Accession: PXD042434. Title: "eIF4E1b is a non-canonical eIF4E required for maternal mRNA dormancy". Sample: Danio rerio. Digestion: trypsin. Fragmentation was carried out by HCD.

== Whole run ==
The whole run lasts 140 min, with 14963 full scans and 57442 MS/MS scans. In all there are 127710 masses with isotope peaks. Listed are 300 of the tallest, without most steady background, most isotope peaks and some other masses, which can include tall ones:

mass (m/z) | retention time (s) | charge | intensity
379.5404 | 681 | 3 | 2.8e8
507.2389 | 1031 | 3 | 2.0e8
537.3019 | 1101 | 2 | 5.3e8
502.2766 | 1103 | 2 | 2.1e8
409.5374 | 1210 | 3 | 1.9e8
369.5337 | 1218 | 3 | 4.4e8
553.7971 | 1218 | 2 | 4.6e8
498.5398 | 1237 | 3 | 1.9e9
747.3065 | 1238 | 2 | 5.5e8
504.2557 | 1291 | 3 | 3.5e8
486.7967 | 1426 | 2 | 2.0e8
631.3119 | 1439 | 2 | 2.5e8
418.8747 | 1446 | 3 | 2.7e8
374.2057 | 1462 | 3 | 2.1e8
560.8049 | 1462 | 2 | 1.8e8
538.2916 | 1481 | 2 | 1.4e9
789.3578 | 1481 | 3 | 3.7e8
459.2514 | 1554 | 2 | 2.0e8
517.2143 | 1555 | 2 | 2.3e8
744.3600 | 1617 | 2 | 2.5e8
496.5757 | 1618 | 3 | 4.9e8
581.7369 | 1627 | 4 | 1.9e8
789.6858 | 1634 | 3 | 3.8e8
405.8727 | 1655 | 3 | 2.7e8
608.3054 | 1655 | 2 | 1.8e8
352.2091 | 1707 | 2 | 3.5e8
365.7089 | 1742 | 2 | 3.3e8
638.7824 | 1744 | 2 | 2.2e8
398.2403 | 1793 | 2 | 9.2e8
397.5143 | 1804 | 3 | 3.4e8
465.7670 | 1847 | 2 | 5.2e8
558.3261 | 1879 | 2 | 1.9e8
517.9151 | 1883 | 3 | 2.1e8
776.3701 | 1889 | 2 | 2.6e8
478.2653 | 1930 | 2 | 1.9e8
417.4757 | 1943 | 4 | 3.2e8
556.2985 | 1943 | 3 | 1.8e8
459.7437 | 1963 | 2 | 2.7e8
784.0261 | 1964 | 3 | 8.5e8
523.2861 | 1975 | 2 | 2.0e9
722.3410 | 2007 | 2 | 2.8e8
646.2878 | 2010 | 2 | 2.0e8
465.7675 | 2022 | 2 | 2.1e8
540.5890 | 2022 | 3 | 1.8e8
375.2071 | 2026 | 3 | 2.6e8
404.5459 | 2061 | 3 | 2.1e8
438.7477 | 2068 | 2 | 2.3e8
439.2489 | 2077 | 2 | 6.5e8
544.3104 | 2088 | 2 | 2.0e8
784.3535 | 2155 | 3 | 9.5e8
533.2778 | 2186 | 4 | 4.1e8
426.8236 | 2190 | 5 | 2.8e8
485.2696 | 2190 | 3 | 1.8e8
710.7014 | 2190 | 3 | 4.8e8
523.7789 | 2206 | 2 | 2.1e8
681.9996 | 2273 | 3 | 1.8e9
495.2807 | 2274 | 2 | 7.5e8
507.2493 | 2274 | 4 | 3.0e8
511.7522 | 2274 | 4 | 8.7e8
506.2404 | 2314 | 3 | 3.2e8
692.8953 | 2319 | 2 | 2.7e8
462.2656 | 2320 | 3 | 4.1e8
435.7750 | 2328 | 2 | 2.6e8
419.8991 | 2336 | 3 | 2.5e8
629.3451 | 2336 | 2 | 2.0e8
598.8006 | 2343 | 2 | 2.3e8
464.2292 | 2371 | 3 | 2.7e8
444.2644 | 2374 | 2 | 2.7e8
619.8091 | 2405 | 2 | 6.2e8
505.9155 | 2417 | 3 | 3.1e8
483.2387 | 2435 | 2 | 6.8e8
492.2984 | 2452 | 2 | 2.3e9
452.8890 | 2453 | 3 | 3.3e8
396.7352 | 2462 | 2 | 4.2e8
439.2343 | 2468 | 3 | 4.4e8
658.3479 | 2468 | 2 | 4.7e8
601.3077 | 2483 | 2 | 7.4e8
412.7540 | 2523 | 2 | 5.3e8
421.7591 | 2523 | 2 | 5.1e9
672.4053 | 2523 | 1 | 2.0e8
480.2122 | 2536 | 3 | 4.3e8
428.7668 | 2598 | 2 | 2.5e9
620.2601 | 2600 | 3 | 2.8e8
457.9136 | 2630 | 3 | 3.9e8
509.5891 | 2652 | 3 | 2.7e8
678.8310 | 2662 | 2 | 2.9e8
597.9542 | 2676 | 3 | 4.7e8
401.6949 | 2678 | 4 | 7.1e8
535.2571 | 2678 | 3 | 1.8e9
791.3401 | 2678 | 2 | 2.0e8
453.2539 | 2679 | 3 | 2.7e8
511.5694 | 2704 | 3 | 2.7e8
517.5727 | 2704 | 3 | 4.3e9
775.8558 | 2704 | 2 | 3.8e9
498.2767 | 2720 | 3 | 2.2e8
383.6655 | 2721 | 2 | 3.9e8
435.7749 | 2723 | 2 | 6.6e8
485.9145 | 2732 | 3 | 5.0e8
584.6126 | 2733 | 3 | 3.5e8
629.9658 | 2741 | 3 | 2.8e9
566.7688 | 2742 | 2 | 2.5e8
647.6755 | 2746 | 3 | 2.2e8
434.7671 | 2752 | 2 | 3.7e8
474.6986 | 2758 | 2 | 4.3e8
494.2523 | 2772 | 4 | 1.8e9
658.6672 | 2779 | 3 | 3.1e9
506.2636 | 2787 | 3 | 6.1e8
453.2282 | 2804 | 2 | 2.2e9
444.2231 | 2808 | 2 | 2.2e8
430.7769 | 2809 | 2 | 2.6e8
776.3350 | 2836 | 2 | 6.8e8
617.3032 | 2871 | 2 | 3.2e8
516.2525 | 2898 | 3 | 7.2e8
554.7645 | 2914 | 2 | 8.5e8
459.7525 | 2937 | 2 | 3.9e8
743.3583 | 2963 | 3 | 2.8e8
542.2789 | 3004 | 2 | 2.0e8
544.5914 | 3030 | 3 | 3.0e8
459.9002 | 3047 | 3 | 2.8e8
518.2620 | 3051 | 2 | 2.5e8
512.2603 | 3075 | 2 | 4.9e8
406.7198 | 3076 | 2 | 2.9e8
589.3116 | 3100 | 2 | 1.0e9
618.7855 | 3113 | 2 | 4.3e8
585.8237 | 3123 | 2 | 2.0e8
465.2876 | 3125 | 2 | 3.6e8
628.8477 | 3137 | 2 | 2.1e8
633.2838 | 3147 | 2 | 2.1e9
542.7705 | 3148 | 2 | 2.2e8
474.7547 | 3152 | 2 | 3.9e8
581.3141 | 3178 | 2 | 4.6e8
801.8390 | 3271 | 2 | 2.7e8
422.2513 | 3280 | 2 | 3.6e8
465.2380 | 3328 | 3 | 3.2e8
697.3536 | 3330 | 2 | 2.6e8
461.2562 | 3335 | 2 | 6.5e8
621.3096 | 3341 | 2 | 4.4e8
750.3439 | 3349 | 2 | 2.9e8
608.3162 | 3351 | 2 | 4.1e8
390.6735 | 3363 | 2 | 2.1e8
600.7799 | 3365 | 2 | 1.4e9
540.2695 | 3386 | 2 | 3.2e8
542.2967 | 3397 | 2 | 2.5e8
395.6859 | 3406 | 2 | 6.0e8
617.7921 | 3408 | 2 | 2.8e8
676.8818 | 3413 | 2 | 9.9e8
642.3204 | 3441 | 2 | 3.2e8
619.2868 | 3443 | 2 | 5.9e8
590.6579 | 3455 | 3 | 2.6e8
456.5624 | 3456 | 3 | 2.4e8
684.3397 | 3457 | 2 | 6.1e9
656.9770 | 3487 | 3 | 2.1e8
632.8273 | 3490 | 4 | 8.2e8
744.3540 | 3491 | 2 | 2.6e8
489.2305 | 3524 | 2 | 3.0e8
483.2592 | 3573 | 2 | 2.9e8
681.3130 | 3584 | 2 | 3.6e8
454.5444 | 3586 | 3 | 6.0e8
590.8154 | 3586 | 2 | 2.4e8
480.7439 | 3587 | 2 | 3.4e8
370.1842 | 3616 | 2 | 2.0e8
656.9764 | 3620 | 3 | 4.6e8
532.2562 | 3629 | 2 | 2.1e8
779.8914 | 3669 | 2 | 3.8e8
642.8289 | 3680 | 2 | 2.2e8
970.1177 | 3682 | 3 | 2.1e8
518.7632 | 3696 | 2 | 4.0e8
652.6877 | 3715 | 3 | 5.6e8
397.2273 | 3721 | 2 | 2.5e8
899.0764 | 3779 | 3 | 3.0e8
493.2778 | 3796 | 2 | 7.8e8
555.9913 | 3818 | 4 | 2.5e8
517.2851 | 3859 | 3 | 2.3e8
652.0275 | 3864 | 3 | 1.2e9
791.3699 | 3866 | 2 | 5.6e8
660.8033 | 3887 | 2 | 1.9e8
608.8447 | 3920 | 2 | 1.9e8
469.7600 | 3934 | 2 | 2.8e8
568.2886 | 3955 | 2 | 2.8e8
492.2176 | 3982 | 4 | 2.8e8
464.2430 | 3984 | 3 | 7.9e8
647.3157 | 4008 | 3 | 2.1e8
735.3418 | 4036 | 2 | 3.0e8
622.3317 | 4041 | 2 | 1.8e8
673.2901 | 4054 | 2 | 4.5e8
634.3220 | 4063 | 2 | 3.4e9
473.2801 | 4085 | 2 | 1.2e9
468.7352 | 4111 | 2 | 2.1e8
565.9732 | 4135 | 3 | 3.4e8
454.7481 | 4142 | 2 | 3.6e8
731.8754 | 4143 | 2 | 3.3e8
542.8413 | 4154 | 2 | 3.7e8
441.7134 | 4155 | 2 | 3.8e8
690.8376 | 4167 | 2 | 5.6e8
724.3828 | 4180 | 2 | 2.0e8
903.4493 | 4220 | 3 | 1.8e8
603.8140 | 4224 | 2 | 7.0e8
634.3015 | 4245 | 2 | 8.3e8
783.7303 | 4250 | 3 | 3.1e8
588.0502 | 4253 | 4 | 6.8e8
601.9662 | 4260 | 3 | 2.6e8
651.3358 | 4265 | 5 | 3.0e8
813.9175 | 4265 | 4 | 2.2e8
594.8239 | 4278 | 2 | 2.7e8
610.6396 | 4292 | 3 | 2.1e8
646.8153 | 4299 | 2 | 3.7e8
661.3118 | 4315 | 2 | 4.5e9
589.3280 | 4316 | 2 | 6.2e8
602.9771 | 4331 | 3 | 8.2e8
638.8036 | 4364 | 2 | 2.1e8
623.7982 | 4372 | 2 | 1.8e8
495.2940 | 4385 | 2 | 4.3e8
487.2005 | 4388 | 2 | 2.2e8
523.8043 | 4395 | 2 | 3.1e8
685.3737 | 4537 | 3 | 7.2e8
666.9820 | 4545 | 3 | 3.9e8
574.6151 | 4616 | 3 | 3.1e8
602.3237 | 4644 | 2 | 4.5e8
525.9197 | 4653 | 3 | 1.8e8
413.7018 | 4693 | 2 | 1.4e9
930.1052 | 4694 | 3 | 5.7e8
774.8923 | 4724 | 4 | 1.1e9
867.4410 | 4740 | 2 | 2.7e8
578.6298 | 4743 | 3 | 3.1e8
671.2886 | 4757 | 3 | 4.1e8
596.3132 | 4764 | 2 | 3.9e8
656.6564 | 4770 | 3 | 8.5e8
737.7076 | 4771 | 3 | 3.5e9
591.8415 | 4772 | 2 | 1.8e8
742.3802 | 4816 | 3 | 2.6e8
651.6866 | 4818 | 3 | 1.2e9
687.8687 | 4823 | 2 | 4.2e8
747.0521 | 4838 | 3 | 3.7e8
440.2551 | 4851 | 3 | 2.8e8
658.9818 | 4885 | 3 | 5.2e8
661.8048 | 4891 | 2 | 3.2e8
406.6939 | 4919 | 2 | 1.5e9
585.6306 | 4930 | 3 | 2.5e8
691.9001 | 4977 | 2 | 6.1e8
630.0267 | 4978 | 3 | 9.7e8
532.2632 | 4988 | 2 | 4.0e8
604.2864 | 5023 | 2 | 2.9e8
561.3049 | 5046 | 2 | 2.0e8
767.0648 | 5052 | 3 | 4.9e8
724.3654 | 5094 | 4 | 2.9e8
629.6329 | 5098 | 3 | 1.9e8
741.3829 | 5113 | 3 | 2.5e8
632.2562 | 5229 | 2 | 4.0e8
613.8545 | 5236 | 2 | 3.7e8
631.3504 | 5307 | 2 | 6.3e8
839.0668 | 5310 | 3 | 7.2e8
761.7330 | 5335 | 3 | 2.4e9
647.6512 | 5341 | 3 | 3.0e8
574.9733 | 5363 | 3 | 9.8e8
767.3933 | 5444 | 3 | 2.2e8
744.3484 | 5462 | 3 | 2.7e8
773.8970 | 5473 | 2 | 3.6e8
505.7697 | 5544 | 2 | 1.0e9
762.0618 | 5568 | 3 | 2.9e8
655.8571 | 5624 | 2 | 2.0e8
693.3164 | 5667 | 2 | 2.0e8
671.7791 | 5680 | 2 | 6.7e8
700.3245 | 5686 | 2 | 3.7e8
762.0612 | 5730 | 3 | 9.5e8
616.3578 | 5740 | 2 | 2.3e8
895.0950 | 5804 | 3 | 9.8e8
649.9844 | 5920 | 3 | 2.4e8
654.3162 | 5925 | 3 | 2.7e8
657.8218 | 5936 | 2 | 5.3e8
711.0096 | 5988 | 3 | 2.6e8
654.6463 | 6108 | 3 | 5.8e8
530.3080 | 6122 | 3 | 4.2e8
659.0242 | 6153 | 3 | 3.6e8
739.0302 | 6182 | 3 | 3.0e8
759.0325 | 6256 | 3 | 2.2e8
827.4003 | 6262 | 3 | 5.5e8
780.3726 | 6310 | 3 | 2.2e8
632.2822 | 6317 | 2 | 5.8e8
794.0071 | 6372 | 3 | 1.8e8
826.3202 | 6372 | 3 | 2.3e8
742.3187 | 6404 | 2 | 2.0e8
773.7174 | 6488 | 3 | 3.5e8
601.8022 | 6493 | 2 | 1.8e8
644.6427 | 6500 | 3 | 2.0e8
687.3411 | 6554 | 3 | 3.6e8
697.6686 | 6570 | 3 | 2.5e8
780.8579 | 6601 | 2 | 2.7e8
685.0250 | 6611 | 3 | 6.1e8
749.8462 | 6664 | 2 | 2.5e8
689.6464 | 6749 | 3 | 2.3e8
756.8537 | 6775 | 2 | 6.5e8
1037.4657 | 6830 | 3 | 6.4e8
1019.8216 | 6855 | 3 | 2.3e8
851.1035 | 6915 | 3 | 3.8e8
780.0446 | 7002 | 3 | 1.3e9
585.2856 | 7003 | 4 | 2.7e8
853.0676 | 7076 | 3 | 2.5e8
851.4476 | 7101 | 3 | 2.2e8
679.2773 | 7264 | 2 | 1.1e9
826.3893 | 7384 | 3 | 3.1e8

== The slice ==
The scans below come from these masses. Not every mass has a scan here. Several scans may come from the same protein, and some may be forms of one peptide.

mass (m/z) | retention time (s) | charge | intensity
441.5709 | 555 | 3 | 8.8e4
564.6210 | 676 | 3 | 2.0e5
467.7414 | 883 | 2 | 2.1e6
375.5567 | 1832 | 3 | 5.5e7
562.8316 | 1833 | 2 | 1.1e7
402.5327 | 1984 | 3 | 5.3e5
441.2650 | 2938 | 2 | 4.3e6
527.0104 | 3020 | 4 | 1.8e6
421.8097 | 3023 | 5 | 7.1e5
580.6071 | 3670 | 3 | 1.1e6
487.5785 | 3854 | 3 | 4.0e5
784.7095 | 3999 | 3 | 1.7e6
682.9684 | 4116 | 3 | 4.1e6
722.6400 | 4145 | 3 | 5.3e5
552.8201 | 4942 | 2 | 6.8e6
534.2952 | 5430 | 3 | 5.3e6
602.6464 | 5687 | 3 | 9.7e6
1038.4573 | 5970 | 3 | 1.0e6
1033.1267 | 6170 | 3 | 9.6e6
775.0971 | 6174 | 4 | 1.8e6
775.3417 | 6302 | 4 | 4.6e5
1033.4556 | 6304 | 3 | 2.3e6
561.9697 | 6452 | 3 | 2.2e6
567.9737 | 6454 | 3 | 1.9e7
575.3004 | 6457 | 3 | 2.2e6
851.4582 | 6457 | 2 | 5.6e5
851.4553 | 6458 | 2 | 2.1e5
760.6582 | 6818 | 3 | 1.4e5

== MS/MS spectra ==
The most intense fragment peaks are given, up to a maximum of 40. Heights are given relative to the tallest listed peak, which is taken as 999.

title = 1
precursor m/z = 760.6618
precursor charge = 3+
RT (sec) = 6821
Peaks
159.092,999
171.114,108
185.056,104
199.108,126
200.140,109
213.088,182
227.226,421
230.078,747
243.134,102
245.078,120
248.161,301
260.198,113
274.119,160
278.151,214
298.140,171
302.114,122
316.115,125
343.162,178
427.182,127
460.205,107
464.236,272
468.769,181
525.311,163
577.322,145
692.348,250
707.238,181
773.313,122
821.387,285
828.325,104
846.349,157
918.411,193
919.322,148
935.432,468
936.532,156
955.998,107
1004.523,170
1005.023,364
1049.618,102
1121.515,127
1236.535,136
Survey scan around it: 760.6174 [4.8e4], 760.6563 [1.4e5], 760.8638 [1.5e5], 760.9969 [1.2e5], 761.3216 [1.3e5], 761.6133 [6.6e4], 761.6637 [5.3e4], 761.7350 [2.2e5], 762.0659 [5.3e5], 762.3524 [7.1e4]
Assignment: DNLEDWAAEDWNEDLSETK (firm)
Protein: Ubiquitin-associated protein 2b isoform X1 (ubap2b, A0AC58G7Y7)
Fragment matches: 159.092 immonium W, 230.078 b2, 935.432 y8, 248.161 y2, 821.387 y7, 464.236 y4, 692.348 y6, 918.411 y8-NH3, 343.162 b3, 274.119 int. DW-CO, 577.322 y5, 1236.535 y10, 1121.515 y9, 316.115 int. AED, 302.114 int. DW, 773.313 b6, 245.078 int. ED, 243.134 int. LE

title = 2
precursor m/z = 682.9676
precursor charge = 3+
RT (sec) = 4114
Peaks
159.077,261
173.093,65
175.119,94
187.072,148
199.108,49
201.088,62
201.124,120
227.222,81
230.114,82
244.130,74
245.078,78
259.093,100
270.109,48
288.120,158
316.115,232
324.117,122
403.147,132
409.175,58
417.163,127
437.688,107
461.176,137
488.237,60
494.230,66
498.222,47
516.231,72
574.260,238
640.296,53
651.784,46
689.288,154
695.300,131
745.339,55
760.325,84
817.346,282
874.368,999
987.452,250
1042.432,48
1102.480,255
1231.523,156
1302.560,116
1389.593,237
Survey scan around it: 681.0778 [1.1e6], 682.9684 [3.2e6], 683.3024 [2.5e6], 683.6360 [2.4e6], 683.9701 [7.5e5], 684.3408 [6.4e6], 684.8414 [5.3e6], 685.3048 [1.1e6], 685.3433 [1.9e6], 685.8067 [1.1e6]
Assignment: AATGEEVSAEDLGGADLHC[+45.9877]R (good)
Protein: Methylcrotonoyl-CoA carboxylase beta chain, mitochondrial (mccc2, Q6NWI5)
Fragment matches: 874.368 y8, 817.346 y7, 159.077 int. TG, 1102.480 y10, 987.452 y9, 574.260 y4, 1389.593 y13, 316.115 int. GEE, 288.120 int. TGE, 1231.523 y11, 689.288 y5, 187.072 int. GE, 461.176 y3, 403.147 int. SAED, 695.300 y13²⁺, 417.163 int. TGEE, 324.117 y2, 1302.560 y12, 437.688 y8²⁺, 259.093 int. EE, 175.119 y1, 760.325 y6, 230.114 int. ATG, 245.078 int. ED, 244.130 b3, 494.230 y9²⁺, 173.093 int. AT, 201.088 int. AE, 409.175 y7²⁺, 745.339 b8, 640.296 b7-H2O, 270.109 int. TGE-H2O, 1042.432 b11-H2O, 651.784 y12²⁺

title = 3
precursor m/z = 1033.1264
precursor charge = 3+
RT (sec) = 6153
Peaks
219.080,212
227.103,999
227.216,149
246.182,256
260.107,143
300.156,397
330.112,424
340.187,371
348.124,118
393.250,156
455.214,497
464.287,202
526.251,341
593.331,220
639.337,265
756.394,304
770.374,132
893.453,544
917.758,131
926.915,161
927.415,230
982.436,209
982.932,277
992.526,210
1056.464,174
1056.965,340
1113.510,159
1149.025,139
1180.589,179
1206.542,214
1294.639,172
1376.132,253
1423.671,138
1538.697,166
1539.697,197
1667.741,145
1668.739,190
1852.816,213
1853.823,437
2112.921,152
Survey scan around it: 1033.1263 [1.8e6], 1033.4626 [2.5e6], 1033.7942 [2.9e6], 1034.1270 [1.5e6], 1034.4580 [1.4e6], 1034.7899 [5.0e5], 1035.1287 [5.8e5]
Assignment: MSEPEIDALMQGQEDENGMVHYEAFVK (firm)
Protein: Fast skeletal muscle myosin light polypeptide 3 (mylz3, Q9I8U7)
Fragment matches: 227.103 int. EP, 893.453 y7, 455.214 int. PEID, 1853.823 y16 iso1, 330.112 b3-H2O, 300.156 int. IDA, 340.187 int. PEI, 526.251 int. PEIDA, 1056.965 y18²⁺ iso1, 756.394 y6, 982.932 y17-NH3²⁺ iso1, 639.337 int. PEIDAL, 246.182 y2, 927.415 y16²⁺ iso1, 593.331 y5, 1852.816 y16, 219.080 b2, 992.526 y8, 982.436 y17-NH3²⁺, 464.287 y4, 1539.697 y13 iso1, 1668.739 y14 iso1, 1180.589 y10, 1056.464 y18²⁺, 1294.639 y11, 1538.697 y13, 926.915 y16²⁺, 393.250 y3, 1667.741 y14, 260.107 int. MQ, 1423.671 y12, 348.124 b3

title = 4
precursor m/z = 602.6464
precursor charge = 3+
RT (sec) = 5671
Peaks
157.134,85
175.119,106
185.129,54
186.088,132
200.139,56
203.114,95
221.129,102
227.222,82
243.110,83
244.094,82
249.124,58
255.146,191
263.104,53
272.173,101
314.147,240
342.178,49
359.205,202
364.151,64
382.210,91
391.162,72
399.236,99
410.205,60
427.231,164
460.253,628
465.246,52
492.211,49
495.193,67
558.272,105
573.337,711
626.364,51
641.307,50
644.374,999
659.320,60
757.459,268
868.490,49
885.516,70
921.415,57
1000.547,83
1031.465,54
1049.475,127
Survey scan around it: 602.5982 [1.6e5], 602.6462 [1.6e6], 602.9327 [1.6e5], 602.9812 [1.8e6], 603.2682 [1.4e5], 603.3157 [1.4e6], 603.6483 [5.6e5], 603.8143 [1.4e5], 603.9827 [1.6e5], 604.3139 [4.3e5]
Assignment: AGGQIMTFDQLALTSPR (firm)
Protein: Ribosomal protein L18 (rpl18, Q6DGL0)
Fragment matches: 644.374 y6, 573.337 y5, 460.253 y4, 757.459 y7, 314.147 b4, 359.205 y3, 255.146 y2-NH3, 427.231 b5, 186.088 b3, 1049.475 b10, 175.119 y1, 558.272 b6, 221.129 int. TF-CO, 272.173 y2, 399.236 a5, 157.134 int. LA-CO, 243.110 int. GGQ, 1000.547 y9, 244.094 int. DQ, 391.162 int. FDQ, 885.516 y8, 495.193 int. MTFD, 364.151 int. TFD, 659.320 b7, 410.205 b5-NH3, 249.124 int. TF, 921.415 b9, 185.129 int. LA, 1031.465 b10-H2O, 263.104 int. FD, 626.364 y6-H2O, 641.307 b7-H2O, 868.490 y8-NH3, 492.211 int. TFDQ, 342.178 y3-NH3

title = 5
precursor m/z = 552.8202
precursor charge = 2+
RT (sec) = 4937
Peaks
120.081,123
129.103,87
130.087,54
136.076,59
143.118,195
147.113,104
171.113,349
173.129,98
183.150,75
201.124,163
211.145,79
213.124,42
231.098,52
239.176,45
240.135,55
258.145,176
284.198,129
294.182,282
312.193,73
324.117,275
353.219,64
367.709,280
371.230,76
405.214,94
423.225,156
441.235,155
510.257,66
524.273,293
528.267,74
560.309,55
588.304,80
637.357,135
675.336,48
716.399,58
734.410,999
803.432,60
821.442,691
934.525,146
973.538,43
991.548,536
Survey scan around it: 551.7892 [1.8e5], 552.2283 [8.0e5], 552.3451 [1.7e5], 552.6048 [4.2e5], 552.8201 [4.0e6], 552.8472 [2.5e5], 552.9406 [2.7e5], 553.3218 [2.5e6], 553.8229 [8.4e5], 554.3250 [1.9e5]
Assignment: LGLSPLTEFK (firm)
Protein: Tpd52 like 2b isoform X1 (tpd52l2b, A0A8M9PWB5)
Fragment matches: 734.410 y6, 821.442 y7, 991.548 y9, 171.113 b2, 524.273 y4, 294.182 y2, 367.709 y6²⁺, 143.118 a2, 258.145 int. GLS, 201.124 int. LS, 423.225 y3, 441.235 int. PLTE, 934.525 y8, 637.357 y5, 284.198 b3, 120.081 immonium F, 147.113 y1, 173.129 int. LS-CO, 405.214 y3-H2O, 129.103 y1-H2O, 588.304 int. PLTEF, 211.145 int. PL, 371.230 b4, 183.150 int. PL-CO, 312.193 int. PLT, 353.219 b4-H2O, 803.432 y7-H2O, 716.399 y6-H2O, 240.135 int. GLS-H2O, 130.087 y1-NH3, 231.098 int. TE, 973.538 y9-H2O

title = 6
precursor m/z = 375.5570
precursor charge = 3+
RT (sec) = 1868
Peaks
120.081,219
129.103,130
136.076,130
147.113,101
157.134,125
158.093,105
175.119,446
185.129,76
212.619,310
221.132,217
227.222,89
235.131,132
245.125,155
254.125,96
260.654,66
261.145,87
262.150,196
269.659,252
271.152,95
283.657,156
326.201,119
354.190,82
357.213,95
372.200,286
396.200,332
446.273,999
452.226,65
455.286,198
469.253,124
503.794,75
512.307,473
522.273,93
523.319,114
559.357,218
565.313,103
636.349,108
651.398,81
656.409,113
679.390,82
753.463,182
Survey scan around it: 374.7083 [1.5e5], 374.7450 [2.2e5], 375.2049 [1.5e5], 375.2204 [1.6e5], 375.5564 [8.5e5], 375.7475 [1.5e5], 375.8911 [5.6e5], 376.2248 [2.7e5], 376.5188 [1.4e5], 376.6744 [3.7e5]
Assignment: TNRPPLALSR (firm)
Protein: Ribosomal protein L18 (rpl18, Q6DGL0)
Fragment matches: 446.273 y4, 512.307 y9²⁺, 175.119 y1, 372.200 b3, 559.357 y5, 455.286 y8²⁺, 262.150 y2, 753.463 y7, 283.657 b5²⁺, 245.125 y2-NH3, 235.131 b4²⁺, 157.134 int. LA-CO, 469.253 b4, 656.409 y6, 158.093 y1-NH3, 271.152 int. NR, 679.390 b6, 354.190 b3-H2O, 651.398 a6, 185.129 int. LA, 503.794 y9-NH3²⁺, 452.226 b4-NH3

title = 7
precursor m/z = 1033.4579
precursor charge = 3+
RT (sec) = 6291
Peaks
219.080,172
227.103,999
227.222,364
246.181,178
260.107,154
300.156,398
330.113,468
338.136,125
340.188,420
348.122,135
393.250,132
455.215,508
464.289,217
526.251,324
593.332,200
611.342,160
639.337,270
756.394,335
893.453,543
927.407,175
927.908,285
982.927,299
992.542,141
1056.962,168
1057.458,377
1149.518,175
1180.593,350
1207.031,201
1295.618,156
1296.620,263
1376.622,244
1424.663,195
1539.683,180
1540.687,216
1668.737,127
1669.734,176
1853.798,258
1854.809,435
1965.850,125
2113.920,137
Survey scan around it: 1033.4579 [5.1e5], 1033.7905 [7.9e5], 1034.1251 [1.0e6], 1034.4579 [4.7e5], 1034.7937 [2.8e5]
Compared with scan 3, the neutral mass is about 0.99 Da heavier. Recurring here: scan 3's b3, y2, y3, y4, y5, y6, y7 and y10. Moved by the same mass: that scan's y11 to 1295.618, y12 to 1424.663, y13 to 1539.683, y14 to 1668.737, y16 to 1853.798.
Assignment: MSEPEIDALMQGQEDEN(deam)GMVHYEAFVK (firm)
Protein: Fast skeletal muscle myosin light polypeptide 3 (mylz3, Q9I8U7)
Fragment matches: 893.453 y7, 455.215 int. PEID, 330.113 b3-H2O, 1854.809 y16 iso1, 340.188 int. PEI, 300.156 int. IDA, 1057.458 y18²⁺ iso1, 1180.593 y10, 756.394 y6, 526.251 int. PEIDA, 982.927 y17-NH3²⁺, 927.908 y16²⁺ iso1, 639.337 int. PEIDAL, 1853.798 y16, 464.289 y4, 1540.687 y13 iso1, 593.332 y5, 1424.663 y12, 1539.683 y13, 246.181 y2, 1669.734 y14 iso1, 927.407 y16²⁺, 219.080 b2, 1056.962 y18²⁺, 1295.618 y11, 348.122 b3, 393.250 y3, 1668.737 y14

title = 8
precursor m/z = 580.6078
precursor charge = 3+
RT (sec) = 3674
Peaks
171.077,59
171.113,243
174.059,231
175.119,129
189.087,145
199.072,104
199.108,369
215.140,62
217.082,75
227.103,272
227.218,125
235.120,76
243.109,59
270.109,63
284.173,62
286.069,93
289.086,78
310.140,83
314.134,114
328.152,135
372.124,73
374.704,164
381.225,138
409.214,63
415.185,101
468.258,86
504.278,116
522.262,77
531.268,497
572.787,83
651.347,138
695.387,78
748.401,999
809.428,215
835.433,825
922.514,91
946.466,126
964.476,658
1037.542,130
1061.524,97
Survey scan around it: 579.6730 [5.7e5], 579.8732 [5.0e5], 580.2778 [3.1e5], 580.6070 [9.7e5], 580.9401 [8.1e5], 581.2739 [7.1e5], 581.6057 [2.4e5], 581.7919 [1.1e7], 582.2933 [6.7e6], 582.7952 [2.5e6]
Assignment: (ac)-MDTANQDINLNSPHK (firm)
Protein: Tpd52 like 2b isoform X1 (tpd52l2b, A0A8M9PWB5)
Fragment matches: 174.059 b1, 809.428 y7, 381.225 y3, 1037.542 y9, 922.514 y8, 468.258 y4, 289.086 b2, 695.387 y6, 372.124 b3-H2O, 284.173 y2

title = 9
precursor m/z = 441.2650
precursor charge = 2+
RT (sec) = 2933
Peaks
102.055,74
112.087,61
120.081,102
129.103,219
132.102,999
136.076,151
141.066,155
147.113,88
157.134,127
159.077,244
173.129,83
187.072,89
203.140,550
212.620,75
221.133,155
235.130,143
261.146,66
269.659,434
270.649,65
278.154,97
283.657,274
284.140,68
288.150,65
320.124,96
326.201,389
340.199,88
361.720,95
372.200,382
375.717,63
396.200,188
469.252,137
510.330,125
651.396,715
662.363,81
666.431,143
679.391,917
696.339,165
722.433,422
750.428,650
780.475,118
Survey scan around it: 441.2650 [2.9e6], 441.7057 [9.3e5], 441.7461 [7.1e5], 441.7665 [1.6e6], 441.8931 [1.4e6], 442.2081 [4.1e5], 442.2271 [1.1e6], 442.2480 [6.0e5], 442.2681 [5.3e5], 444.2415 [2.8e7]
Relative to scan 6, the neutral mass is about 243.13 Da lighter. Recurring here: scan 6's b3, b4, b4²⁺, b5²⁺ and b6. Moved by the same mass: that scan's y4 to 203.140 (y2 here), y7 to 510.330 (y5 here).
Assignment: TNRPPLAL (firm)
Protein: Ribosomal protein L18 (rpl18, Q6DGL0)
Fragment matches: 132.102 y1, 679.391 b6, 651.396 a6, 750.428 b7, 203.140 y2, 722.433 a7, 372.200 b3, 283.657 b5²⁺, 235.130 b4²⁺, 666.431 y6, 469.252 b4, 510.330 y5, 780.475 y7, 340.199 b6²⁺, 662.363 b6-NH3, 375.717 b7²⁺, 112.087 immonium R-NH3

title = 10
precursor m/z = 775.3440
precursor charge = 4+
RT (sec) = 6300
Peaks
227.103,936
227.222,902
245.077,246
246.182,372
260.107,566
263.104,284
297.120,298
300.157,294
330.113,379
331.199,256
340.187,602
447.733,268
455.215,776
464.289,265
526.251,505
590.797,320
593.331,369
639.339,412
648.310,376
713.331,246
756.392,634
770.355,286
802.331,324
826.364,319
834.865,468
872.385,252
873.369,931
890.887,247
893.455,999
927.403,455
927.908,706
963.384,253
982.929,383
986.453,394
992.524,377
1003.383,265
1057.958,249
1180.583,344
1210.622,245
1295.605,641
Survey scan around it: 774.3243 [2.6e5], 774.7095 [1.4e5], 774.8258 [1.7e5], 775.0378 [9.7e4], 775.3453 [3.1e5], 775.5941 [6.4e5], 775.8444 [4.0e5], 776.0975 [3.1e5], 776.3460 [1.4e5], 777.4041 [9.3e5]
The same neutral mass as scan 7, at another charge and at about the same time. The peaks in common include scan 7's y2, y4, y5, y6, y7, y10, y11 and y16²⁺.
Assignment: MSEPEIDALMQGQEDEN(deam)GMVHYEAFVK (firm)
Protein: Fast skeletal muscle myosin light polypeptide 3 (mylz3, Q9I8U7)
Fragment matches: 893.455 y7, 227.103 int. EP, 873.369 b8, 455.215 int. PEID, 927.908 y16²⁺ iso1, 1295.605 y11, 756.392 y6, 340.187 int. PEI, 260.107 int. MQ, 526.251 int. PEIDA, 834.865 y14²⁺, 927.403 y16²⁺, 639.339 int. PEIDAL, 986.453 b9, 982.929 y17-NH3²⁺, 330.113 b3-H2O, 992.524 y8, 648.310 y11²⁺, 246.182 y2, 593.331 y5, 1180.583 y10, 802.331 b7, 590.797 y10²⁺, 300.157 int. IDA, 464.289 y4, 245.077 int. ED

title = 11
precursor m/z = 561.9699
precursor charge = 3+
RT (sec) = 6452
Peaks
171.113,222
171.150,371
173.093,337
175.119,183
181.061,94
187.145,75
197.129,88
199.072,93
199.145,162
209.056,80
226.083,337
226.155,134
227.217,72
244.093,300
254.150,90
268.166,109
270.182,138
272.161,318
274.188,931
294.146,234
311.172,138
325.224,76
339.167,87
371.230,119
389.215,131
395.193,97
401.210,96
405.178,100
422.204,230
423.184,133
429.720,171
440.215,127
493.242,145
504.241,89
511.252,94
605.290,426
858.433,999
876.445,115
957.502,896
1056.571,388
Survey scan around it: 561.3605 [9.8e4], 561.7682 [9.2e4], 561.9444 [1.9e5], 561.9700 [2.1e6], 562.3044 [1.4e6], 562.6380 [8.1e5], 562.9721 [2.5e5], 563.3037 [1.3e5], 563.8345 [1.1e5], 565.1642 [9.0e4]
Assignment: none found

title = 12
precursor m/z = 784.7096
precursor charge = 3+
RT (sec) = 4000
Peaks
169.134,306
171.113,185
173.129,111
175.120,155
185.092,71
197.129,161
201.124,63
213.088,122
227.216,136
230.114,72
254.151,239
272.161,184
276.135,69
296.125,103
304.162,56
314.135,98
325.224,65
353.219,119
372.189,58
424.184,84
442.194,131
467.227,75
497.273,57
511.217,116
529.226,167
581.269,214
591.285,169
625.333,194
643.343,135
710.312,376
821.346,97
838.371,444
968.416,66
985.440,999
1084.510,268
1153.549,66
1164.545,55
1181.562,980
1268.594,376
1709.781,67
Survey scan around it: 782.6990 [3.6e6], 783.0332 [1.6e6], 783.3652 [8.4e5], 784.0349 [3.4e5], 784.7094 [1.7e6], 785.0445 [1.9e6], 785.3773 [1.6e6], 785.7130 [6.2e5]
Assignment: VATVGSQPDTQSPVFQENYER (firm)
Protein: Methylcrotonoyl-CoA carboxylase beta chain, mitochondrial (mccc2, Q6NWI5)
Fragment matches: 985.440 y7, 1181.562 y9, 838.371 y6, 710.312 y5, 169.134 int. PV-CO, 254.151 b3-H2O, 581.269 y4, 625.333 b7-H2O, 171.113 b2, 272.161 b3, 591.285 y9²⁺, 529.226 int. PDTQS, 197.129 int. PV, 175.120 y1, 643.343 b7, 442.194 int. QPDT, 213.088 int. PD, 353.219 b4-H2O, 173.129 int. TV-CO, 296.125 int. PDT-H2O, 314.135 int. PDT, 821.346 y6-NH3, 467.227 y3, 230.114 int. TQ, 185.092 int. SP, 276.135 int. FQ, 1709.781 y14, 1153.549 b12-H2O, 968.416 y7-NH3, 201.124 int. TV, 372.189 int. VGSQ, 497.273 b6-H2O, 304.162 y2, 1164.545 y9-NH3

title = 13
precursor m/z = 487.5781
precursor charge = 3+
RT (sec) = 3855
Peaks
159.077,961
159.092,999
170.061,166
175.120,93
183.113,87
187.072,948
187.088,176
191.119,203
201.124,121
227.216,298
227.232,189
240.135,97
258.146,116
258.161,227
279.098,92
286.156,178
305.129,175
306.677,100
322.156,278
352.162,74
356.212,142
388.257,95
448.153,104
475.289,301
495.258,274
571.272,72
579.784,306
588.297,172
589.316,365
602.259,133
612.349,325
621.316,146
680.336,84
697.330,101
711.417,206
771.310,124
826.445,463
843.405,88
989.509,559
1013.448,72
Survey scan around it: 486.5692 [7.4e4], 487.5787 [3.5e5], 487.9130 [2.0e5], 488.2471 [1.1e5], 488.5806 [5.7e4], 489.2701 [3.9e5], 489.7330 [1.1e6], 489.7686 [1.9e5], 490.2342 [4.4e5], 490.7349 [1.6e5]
Assignment: GEVWYDVHSLQK (firm)
Protein: Uncharacterized protein isoform X1 (ganaba, A0AC58JGY4)
Fragment matches: 159.092 immonium W, 159.077 a2, 187.072 b2, 989.509 y8, 826.445 y7, 612.349 y5, 579.784 y9-NH3²⁺, 475.289 y4, 495.258 y8²⁺, 258.161 int. VW-CO, 711.417 y6, 286.156 int. VW, 588.297 y9²⁺, 356.212 y6²⁺, 201.124 int. SL, 258.146 a3, 306.677 y5²⁺, 388.257 y3, 279.098 int. YD, 183.113 int. SL-H2O, 352.162 int. DVH

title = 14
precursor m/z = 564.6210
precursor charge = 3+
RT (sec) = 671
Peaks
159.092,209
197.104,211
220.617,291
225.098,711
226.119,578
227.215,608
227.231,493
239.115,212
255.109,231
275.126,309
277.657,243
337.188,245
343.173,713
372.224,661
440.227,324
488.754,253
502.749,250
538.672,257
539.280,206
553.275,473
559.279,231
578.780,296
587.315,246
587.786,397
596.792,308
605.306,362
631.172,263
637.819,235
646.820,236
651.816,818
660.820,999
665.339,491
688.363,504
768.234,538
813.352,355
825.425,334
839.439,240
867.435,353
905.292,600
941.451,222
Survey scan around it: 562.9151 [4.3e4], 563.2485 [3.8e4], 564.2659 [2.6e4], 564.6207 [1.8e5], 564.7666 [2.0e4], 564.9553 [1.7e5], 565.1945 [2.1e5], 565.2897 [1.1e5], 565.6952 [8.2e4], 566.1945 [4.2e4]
Assignment: DRAPPQTTHTSQPQK (firm)
Protein: Ubiquitin-associated protein 2b isoform X1 (ubap2b, A0AC58G7Y7)
Fragment matches: 660.820 b12²⁺, 651.816 b12-H2O²⁺, 343.173 b3, 372.224 y3, 226.119 int. PQ, 688.363 y6, 665.339 b6, 553.275 b10²⁺, 587.786 b11-H2O²⁺, 867.435 b8, 825.425 y7, 440.227 b4, 596.792 b11²⁺, 220.617 b4²⁺, 502.749 b9²⁺, 587.315 y5, 839.439 a8, 255.109 b2-NH3, 239.115 int. TH

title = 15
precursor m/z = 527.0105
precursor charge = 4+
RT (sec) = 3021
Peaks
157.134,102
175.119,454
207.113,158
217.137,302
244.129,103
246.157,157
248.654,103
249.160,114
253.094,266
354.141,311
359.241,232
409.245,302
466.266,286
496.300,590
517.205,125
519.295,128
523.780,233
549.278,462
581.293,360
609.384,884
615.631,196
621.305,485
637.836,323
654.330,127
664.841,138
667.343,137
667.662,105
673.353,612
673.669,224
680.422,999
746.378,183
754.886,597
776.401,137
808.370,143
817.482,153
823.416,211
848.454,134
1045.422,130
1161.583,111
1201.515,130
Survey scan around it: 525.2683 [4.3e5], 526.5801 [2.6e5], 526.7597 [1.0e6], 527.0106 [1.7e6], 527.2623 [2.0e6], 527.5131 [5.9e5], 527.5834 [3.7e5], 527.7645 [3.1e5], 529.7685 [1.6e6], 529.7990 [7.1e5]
Assignment: SGVTDHYALDDNHALHLAR (firm)
Protein: Methylcrotonoyl-CoA carboxylase beta chain, mitochondrial (mccc2, Q6NWI5)
Fragment matches: 680.422 y6, 609.384 y5, 673.353 y12²⁺, 754.886 y13²⁺, 496.300 y4, 621.305 y16³⁺, 549.278 y14³⁺, 175.119 y1, 581.293 y10²⁺, 637.836 y11²⁺, 354.141 int. TDH, 409.245 y7²⁺, 466.266 y8²⁺, 253.094 int. DH, 523.780 y9²⁺, 359.241 y3, 823.416 y14²⁺, 746.378 y13-NH3²⁺, 246.157 y2, 817.482 y7, 664.841 y12-NH3²⁺, 654.330 y17³⁺, 517.205 int. TDHY, 1161.583 y10, 244.129 b3, 248.654 y4²⁺

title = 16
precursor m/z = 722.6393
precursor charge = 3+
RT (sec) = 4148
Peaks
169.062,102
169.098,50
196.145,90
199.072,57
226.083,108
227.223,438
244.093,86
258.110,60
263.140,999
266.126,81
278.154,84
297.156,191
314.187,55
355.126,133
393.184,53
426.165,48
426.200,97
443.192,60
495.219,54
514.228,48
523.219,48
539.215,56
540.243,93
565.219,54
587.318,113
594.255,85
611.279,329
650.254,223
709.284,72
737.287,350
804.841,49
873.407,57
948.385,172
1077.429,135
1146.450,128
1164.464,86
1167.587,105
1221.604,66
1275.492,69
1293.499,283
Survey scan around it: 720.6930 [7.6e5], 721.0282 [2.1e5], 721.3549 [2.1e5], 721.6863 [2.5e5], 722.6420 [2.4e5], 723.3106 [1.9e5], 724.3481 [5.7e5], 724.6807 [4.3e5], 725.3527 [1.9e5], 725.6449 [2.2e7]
Assignment: AN(-nh3)GESAHSPNESEPAQENAPF (fair)
Protein: Tpd52 like 2b isoform X1 (tpd52l2b, A0A8M9PWB5), if the peptide is right
Fragment matches: 263.140 y2, 737.287 b8, 611.279 int. PAQENA, 1293.499 b13, 650.254 b7, 297.156 int. PAQ, 948.385 b10, 1077.429 b11, 355.126 b4, 1146.450 b12-H2O, 226.083 b3, 169.062 b2, 426.200 int. EPAQ, 540.243 int. PAQEN, 244.093 int. NE, 1164.464 b12, 1275.492 b13-H2O, 443.192 int. AQEN, 258.110 int. QE, 873.407 y8, 539.215 b11²⁺, 169.098 int. PA

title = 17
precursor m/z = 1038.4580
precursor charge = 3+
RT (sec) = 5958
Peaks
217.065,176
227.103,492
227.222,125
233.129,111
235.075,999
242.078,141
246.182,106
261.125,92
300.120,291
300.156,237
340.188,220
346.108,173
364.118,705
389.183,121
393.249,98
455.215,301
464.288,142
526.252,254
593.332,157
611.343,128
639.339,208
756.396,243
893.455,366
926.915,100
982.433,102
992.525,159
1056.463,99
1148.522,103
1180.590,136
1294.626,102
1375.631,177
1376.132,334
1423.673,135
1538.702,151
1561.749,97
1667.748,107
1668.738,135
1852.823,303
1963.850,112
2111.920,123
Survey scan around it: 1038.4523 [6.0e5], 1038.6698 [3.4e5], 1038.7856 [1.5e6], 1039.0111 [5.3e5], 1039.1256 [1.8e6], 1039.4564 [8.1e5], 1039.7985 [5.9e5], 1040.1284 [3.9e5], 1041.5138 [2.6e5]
Compared with scan 3, this peptide measures about 15.99 Da heavier. Shared peaks include that scan's y10, y11, y12, y13, y14, y16, y16²⁺ and y18²⁺. Moved by the same mass: scan 3's b2 to 235.075, b3 to 364.118.
Assignment: M(ox)SEPEIDALMQGQEDENGMVHYEAFVK (firm)
Protein: Fast skeletal muscle myosin light polypeptide 3 (mylz3, Q9I8U7)
Fragment matches: 235.075 b2, 364.118 b3, 227.103 int. EP, 893.455 y7, 1376.132 y24²⁺ iso1, 1852.823 y16, 455.215 int. PEID, 300.120 b3-CH4SO, 526.252 int. PEIDA, 756.396 y6, 300.156 int. IDA, 340.188 int. PEI, 639.339 int. PEIDAL, 1375.631 y24²⁺, 217.065 b2-H2O, 346.108 b3-H2O, 992.525 y8, 593.332 y5, 1538.702 y13, 464.288 y4, 1180.590 y10, 1668.738 y14 iso1, 1423.673 y12, 2111.920 y18, 1963.850 y17-NH3, 1667.748 y14, 246.182 y2, 1148.522 y20²⁺, 1294.626 y11, 982.433 y17-NH3²⁺, 926.915 y16²⁺, 1056.463 y18²⁺, 393.249 y3

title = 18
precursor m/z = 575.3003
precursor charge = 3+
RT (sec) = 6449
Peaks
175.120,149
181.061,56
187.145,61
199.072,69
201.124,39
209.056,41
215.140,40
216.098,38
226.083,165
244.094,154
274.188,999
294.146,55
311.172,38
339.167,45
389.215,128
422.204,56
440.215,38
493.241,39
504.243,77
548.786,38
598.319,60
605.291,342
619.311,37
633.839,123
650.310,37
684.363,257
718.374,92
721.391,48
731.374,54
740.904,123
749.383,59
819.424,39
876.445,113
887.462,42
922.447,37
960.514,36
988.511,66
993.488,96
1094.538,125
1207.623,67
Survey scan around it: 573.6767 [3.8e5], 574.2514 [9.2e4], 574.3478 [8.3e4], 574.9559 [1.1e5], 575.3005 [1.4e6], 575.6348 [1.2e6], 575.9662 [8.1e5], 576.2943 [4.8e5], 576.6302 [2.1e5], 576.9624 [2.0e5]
Assignment: unassigned

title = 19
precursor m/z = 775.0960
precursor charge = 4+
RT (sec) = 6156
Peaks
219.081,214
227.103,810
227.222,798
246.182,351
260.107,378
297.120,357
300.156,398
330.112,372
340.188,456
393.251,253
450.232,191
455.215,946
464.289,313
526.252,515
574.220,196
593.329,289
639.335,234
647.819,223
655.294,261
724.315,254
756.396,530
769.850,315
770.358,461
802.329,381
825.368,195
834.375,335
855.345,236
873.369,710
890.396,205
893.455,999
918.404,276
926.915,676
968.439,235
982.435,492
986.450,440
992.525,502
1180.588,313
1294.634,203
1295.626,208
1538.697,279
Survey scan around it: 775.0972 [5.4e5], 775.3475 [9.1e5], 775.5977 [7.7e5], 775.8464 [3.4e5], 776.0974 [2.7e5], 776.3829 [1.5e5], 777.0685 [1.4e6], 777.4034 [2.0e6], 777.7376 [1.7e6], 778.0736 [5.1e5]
Same neutral mass as scan 3, in a different charge state and at about the same time. Shared peaks include that scan's y5, y6, y7, y8, y10, y11, y13 and y16²⁺.
Assignment: MSEPEIDALMQGQEDENGMVHYEAFVK (firm)
Protein: Fast skeletal muscle myosin light polypeptide 3 (mylz3, Q9I8U7)
Fragment matches: 893.455 y7, 455.215 int. PEID, 227.103 int. EP, 873.369 b8, 926.915 y16²⁺, 756.396 y6, 526.252 int. PEIDA, 992.525 y8, 982.435 y17-NH3²⁺, 770.358 y13²⁺ iso1, 340.188 int. PEI, 986.450 b9, 300.156 int. IDA, 802.329 b7, 260.107 int. MQ, 330.112 b3-H2O, 246.182 y2, 834.375 y14²⁺, 769.850 y13²⁺, 464.289 y4, 1180.588 y10, 593.329 y5, 1538.697 y13, 918.404 y16-NH3²⁺, 393.251 y3, 968.439 b9-H2O, 639.335 int. PEIDAL, 647.819 y11²⁺, 219.081 b2, 1295.626 y11 iso1, 1294.634 y11, 574.220 b5, 825.368 y14-H2O²⁺

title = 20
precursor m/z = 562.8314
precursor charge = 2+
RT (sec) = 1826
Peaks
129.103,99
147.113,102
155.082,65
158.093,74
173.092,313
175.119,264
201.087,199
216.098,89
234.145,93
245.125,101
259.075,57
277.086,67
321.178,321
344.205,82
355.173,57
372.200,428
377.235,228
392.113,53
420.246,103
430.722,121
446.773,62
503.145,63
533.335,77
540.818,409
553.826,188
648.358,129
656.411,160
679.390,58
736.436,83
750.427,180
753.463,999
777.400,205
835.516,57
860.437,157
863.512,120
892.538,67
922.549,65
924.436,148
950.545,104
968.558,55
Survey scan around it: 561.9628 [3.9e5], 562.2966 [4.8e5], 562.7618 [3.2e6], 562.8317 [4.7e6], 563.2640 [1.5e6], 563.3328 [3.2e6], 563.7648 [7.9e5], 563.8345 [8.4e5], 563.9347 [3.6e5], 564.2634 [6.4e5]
The same neutral mass as scan 6, in a different charge state. Shared peaks include that scan's b3, b6, y1, y6 and y7.
Assignment: TNRPPLALSR (firm)
Protein: Ribosomal protein L18 (rpl18, Q6DGL0)
Fragment matches: 753.463 y7, 372.200 b3, 175.119 y1, 377.235 y7²⁺, 553.826 p-H2O²⁺, 750.427 b7, 656.411 y6, 863.512 b8, 950.545 b9, 245.125 y2-NH3, 216.098 b2, 736.436 y7-NH3, 344.205 a3, 158.093 y1-NH3, 892.538 y8-NH3, 922.549 a9, 446.773 y8-NH3²⁺, 679.390 b6, 835.516 a8, 355.173 b3-NH3
Likely also present: AEM(ox)EDLVSSK (2+, m/z 562.76): 147.113 y1, 201.087 b2, 234.145 y2, 321.178 y3, 420.246 y4, 648.358 y6, 777.400 y7, 924.436 y8

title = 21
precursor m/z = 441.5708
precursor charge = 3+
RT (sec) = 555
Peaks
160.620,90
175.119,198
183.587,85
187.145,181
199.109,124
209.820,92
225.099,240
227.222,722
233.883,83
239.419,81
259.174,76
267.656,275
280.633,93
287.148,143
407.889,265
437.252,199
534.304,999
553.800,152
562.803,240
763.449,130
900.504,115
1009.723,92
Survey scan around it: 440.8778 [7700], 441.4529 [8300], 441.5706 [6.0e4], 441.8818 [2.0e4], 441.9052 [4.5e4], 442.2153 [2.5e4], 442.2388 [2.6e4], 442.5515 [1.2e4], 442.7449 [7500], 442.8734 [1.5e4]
Assignment: TPHSHTKPYVR (firm)
Protein: Ribosomal protein L18 (rpl18, Q6DGL0)
Fragment matches: 534.304 y4, 267.656 y4²⁺, 407.889 y10³⁺, 225.099 int. HS, 562.803 y9²⁺, 437.252 y3, 175.119 y1, 553.800 y9-H2O²⁺, 763.449 y6, 199.109 b2, 900.504 y7, 280.633 b5²⁺

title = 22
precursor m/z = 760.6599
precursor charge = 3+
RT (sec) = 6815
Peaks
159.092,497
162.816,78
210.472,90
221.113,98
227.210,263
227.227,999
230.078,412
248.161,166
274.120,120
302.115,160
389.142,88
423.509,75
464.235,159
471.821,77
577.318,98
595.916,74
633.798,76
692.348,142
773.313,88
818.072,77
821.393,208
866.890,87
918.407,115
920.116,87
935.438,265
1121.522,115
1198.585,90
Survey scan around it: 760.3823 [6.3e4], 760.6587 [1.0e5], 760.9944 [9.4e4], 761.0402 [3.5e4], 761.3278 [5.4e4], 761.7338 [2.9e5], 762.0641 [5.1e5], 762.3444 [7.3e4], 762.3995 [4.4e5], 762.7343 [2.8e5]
The same precursor as scan 1 and at about the same time. The peaks in common include that scan's b6, y2, y4, y5, y6, y7, y8 and y9.
Assignment: DNLEDWAAEDWNEDLSETK (firm)
Protein: Ubiquitin-associated protein 2b isoform X1 (ubap2b, A0AC58G7Y7)
Fragment matches: 159.092 immonium W, 230.078 b2, 935.438 y8, 821.393 y7, 248.161 y2, 302.115 int. DW, 464.235 y4, 692.348 y6, 274.120 int. DW-CO, 1121.522 y9, 918.407 y8-NH3, 577.318 y5, 773.313 b6

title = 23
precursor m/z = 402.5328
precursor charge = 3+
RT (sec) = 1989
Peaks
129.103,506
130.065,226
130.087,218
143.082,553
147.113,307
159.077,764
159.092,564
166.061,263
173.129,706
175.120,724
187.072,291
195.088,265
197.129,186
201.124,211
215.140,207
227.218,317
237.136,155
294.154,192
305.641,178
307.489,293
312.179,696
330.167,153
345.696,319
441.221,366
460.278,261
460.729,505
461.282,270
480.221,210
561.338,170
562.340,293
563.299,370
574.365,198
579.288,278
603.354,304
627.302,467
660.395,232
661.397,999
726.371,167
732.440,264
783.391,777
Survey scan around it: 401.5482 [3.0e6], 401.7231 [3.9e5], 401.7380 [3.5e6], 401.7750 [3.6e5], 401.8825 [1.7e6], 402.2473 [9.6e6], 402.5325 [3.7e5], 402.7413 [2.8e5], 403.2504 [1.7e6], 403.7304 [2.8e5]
Assignment: DAVHGVWEHR (firm)
Protein: Uncharacterized protein isoform X1 (ganaba, A0AC58JGY4)
Fragment matches: 783.391 y6, 159.077 a2, 175.120 y1, 312.179 y2, 159.092 immonium W, 460.729 y7²⁺, 627.302 y4, 441.221 y3, 307.489 y7³⁺, 187.072 b2, 579.288 b6, 195.088 int. HG, 480.221 b5, 294.154 int. VHG, 305.641 y4-NH3²⁺, 726.371 y5, 237.136 int. VH

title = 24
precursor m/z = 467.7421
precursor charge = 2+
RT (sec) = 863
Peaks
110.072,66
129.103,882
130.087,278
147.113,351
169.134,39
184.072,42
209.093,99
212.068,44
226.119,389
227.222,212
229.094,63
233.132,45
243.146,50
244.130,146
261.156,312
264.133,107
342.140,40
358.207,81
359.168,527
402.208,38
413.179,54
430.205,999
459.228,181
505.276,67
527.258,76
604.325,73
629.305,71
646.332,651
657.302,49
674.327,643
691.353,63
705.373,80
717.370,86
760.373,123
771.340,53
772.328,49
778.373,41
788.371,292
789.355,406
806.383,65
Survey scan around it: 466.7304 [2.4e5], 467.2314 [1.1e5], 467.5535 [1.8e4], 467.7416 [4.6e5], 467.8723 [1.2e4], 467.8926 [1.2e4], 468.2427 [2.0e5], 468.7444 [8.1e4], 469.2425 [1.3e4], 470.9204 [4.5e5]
Assignment: RSDAPFNK (firm)
Protein: Ribosomal protein L18 (rpl18, Q6DGL0)
Fragment matches: 430.205 b4, 129.103 y1-H2O, 646.332 a6, 674.327 b6, 359.168 b3, 147.113 y1, 261.156 y2, 788.371 b7, 130.087 y1-NH3, 459.228 p-NH3²⁺, 244.130 y2-NH3, 760.373 a7, 264.133 b5²⁺, 527.258 b5, 505.276 y4, 413.179 b4-NH3, 771.340 b7-NH3, 243.146 y2-H2O, 657.302 b6-NH3, 778.373 y7, 342.140 b3-NH3, 402.208 a4

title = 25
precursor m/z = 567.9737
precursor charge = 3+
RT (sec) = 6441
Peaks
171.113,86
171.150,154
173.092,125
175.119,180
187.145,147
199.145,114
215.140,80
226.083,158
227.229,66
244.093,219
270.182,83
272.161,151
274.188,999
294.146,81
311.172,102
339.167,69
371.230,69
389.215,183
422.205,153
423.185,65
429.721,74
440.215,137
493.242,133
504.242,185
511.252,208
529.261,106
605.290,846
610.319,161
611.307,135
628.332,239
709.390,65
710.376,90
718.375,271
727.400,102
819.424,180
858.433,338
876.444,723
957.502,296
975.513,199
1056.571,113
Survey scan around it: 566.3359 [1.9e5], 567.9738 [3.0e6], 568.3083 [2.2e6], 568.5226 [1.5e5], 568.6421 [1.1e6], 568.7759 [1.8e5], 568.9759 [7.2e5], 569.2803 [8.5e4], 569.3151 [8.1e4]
Assignment: ENLTAVVVGTITDDVR (firm)
Protein: Ribosomal protein L18 (rpl18, Q6DGL0)
Fragment matches: 274.188 y2, 605.290 y5, 876.444 y8, 858.433 y8-H2O, 957.502 y9-H2O, 718.375 y6, 628.332 b6, 244.093 b2, 511.252 b5-H2O, 975.513 y9, 504.242 y4, 389.215 y3, 175.119 y1, 819.424 y7, 610.319 b6-H2O, 226.083 b2-H2O, 171.150 int. VV-CO, 272.161 int. TAV, 187.145 int. LT-CO, 440.215 b4-H2O, 611.307 b6-NH3, 173.092 int. TA, 199.145 int. VV, 1056.571 y10-H2O, 529.261 b5, 727.400 b7, 710.376 b7-NH3, 171.113 int. AV, 270.182 int. AVV, 294.146 y5-H2O²⁺, 215.140 int. LT, 429.721 y8-H2O²⁺, 339.167 b3-H2O, 371.230 int. TAVV, 709.390 b7-H2O

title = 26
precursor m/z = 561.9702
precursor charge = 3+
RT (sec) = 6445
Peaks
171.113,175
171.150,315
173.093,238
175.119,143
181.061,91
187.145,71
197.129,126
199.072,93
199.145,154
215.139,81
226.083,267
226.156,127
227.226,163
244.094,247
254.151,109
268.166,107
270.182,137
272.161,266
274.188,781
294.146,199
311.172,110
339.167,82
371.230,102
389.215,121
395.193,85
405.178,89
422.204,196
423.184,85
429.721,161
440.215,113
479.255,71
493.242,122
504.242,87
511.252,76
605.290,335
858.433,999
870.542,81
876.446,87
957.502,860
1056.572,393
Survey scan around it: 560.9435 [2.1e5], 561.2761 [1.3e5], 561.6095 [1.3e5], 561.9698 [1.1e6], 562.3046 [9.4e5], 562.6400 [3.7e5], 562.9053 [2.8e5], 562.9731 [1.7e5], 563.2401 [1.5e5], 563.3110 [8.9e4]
Assignment: no confident match

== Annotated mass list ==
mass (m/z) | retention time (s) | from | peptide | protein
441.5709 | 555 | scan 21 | TPHSHTKPYVR | rpl18
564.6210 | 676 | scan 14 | DRAPPQTTHTSQPQK | ubap2b
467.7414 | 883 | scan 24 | RSDAPFNK | rpl18
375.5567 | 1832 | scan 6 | TNRPPLALSR | rpl18
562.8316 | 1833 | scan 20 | TNRPPLALSR | rpl18
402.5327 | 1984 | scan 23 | DAVHGVWEHR | ganaba
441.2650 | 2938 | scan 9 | TNRPPLAL | rpl18
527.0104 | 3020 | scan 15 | SGVTDHYALDDNHALHLAR | mccc2
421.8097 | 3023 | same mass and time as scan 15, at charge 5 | SGVTDHYALDDNHALHLAR | mccc2
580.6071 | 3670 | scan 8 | (ac)-MDTANQDINLNSPHK | tpd52l2b
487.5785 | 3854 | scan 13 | GEVWYDVHSLQK | ganaba
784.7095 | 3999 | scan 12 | VATVGSQPDTQSPVFQENYER | mccc2
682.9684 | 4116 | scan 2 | AATGEEVSAEDLGGADLHC[+45.9877]R | mccc2
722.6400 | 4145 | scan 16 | AN(-nh3)GESAHSPNESEPAQENAPF (uncertain) | tpd52l2b, if the peptide is right
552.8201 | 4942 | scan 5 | LGLSPLTEFK | tpd52l2b
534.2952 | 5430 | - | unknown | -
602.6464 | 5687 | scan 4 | AGGQIMTFDQLALTSPR | rpl18
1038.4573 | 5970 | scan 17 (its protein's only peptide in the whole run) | M(ox)SEPEIDALMQGQEDENGMVHYEAFVK | mylz3 (rests on one peptide)
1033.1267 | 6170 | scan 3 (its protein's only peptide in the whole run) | MSEPEIDALMQGQEDENGMVHYEAFVK | mylz3 (rests on one peptide)
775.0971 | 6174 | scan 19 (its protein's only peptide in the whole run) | MSEPEIDALMQGQEDENGMVHYEAFVK | mylz3 (rests on one peptide)
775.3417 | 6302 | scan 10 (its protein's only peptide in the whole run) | MSEPEIDALMQGQEDEN(deam)GMVHYEAFVK | mylz3 (rests on one peptide)
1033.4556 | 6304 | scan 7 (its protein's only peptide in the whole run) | MSEPEIDALMQGQEDEN(deam)GMVHYEAFVK | mylz3 (rests on one peptide)
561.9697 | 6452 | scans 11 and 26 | unknown | -
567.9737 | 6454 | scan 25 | ENLTAVVVGTITDDVR | rpl18
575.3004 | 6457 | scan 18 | unknown | -
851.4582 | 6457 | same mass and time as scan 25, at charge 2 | ENLTAVVVGTITDDVR | rpl18
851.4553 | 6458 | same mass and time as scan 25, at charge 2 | ENLTAVVVGTITDDVR | rpl18
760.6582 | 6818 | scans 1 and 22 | DNLEDWAAEDWNEDLSETK | ubap2b

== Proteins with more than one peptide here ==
- Scans 1, 14 and 22: 2 peptides of Ubiquitin-associated protein 2b isoform X1 (ubap2b, A0AC58G7Y7). These scans cover residues 15-29 and 216-234 of its 1047 residues.
- Scans 2, 12 and 15: 3 peptides of Methylcrotonoyl-CoA carboxylase beta chain, mitochondrial (mccc2, Q6NWI5). These scans cover residues 31-51, 252-271 and 273-291 of its 566 residues.
- Scans 4, 6, 9, 20, 21, 24 and 25: 6 peptides of Ribosomal protein L18 (rpl18, Q6DGL0). These scans cover residues 38-45, 56-65, 76-91, 116-132 and 158-168 of its 182 residues.
- Scans 5 and 8: 2 peptides of Tpd52 like 2b isoform X1 (tpd52l2b, A0A8M9PWB5). These scans cover residues 1-15 and 83-92 of its 245 residues. Scan 16 may belong here too.
- Scans 13 and 23: 2 peptides of Uncharacterized protein isoform X1 (ganaba, A0AC58JGY4). These scans cover residues 557-566 and 770-781 of its 986 residues.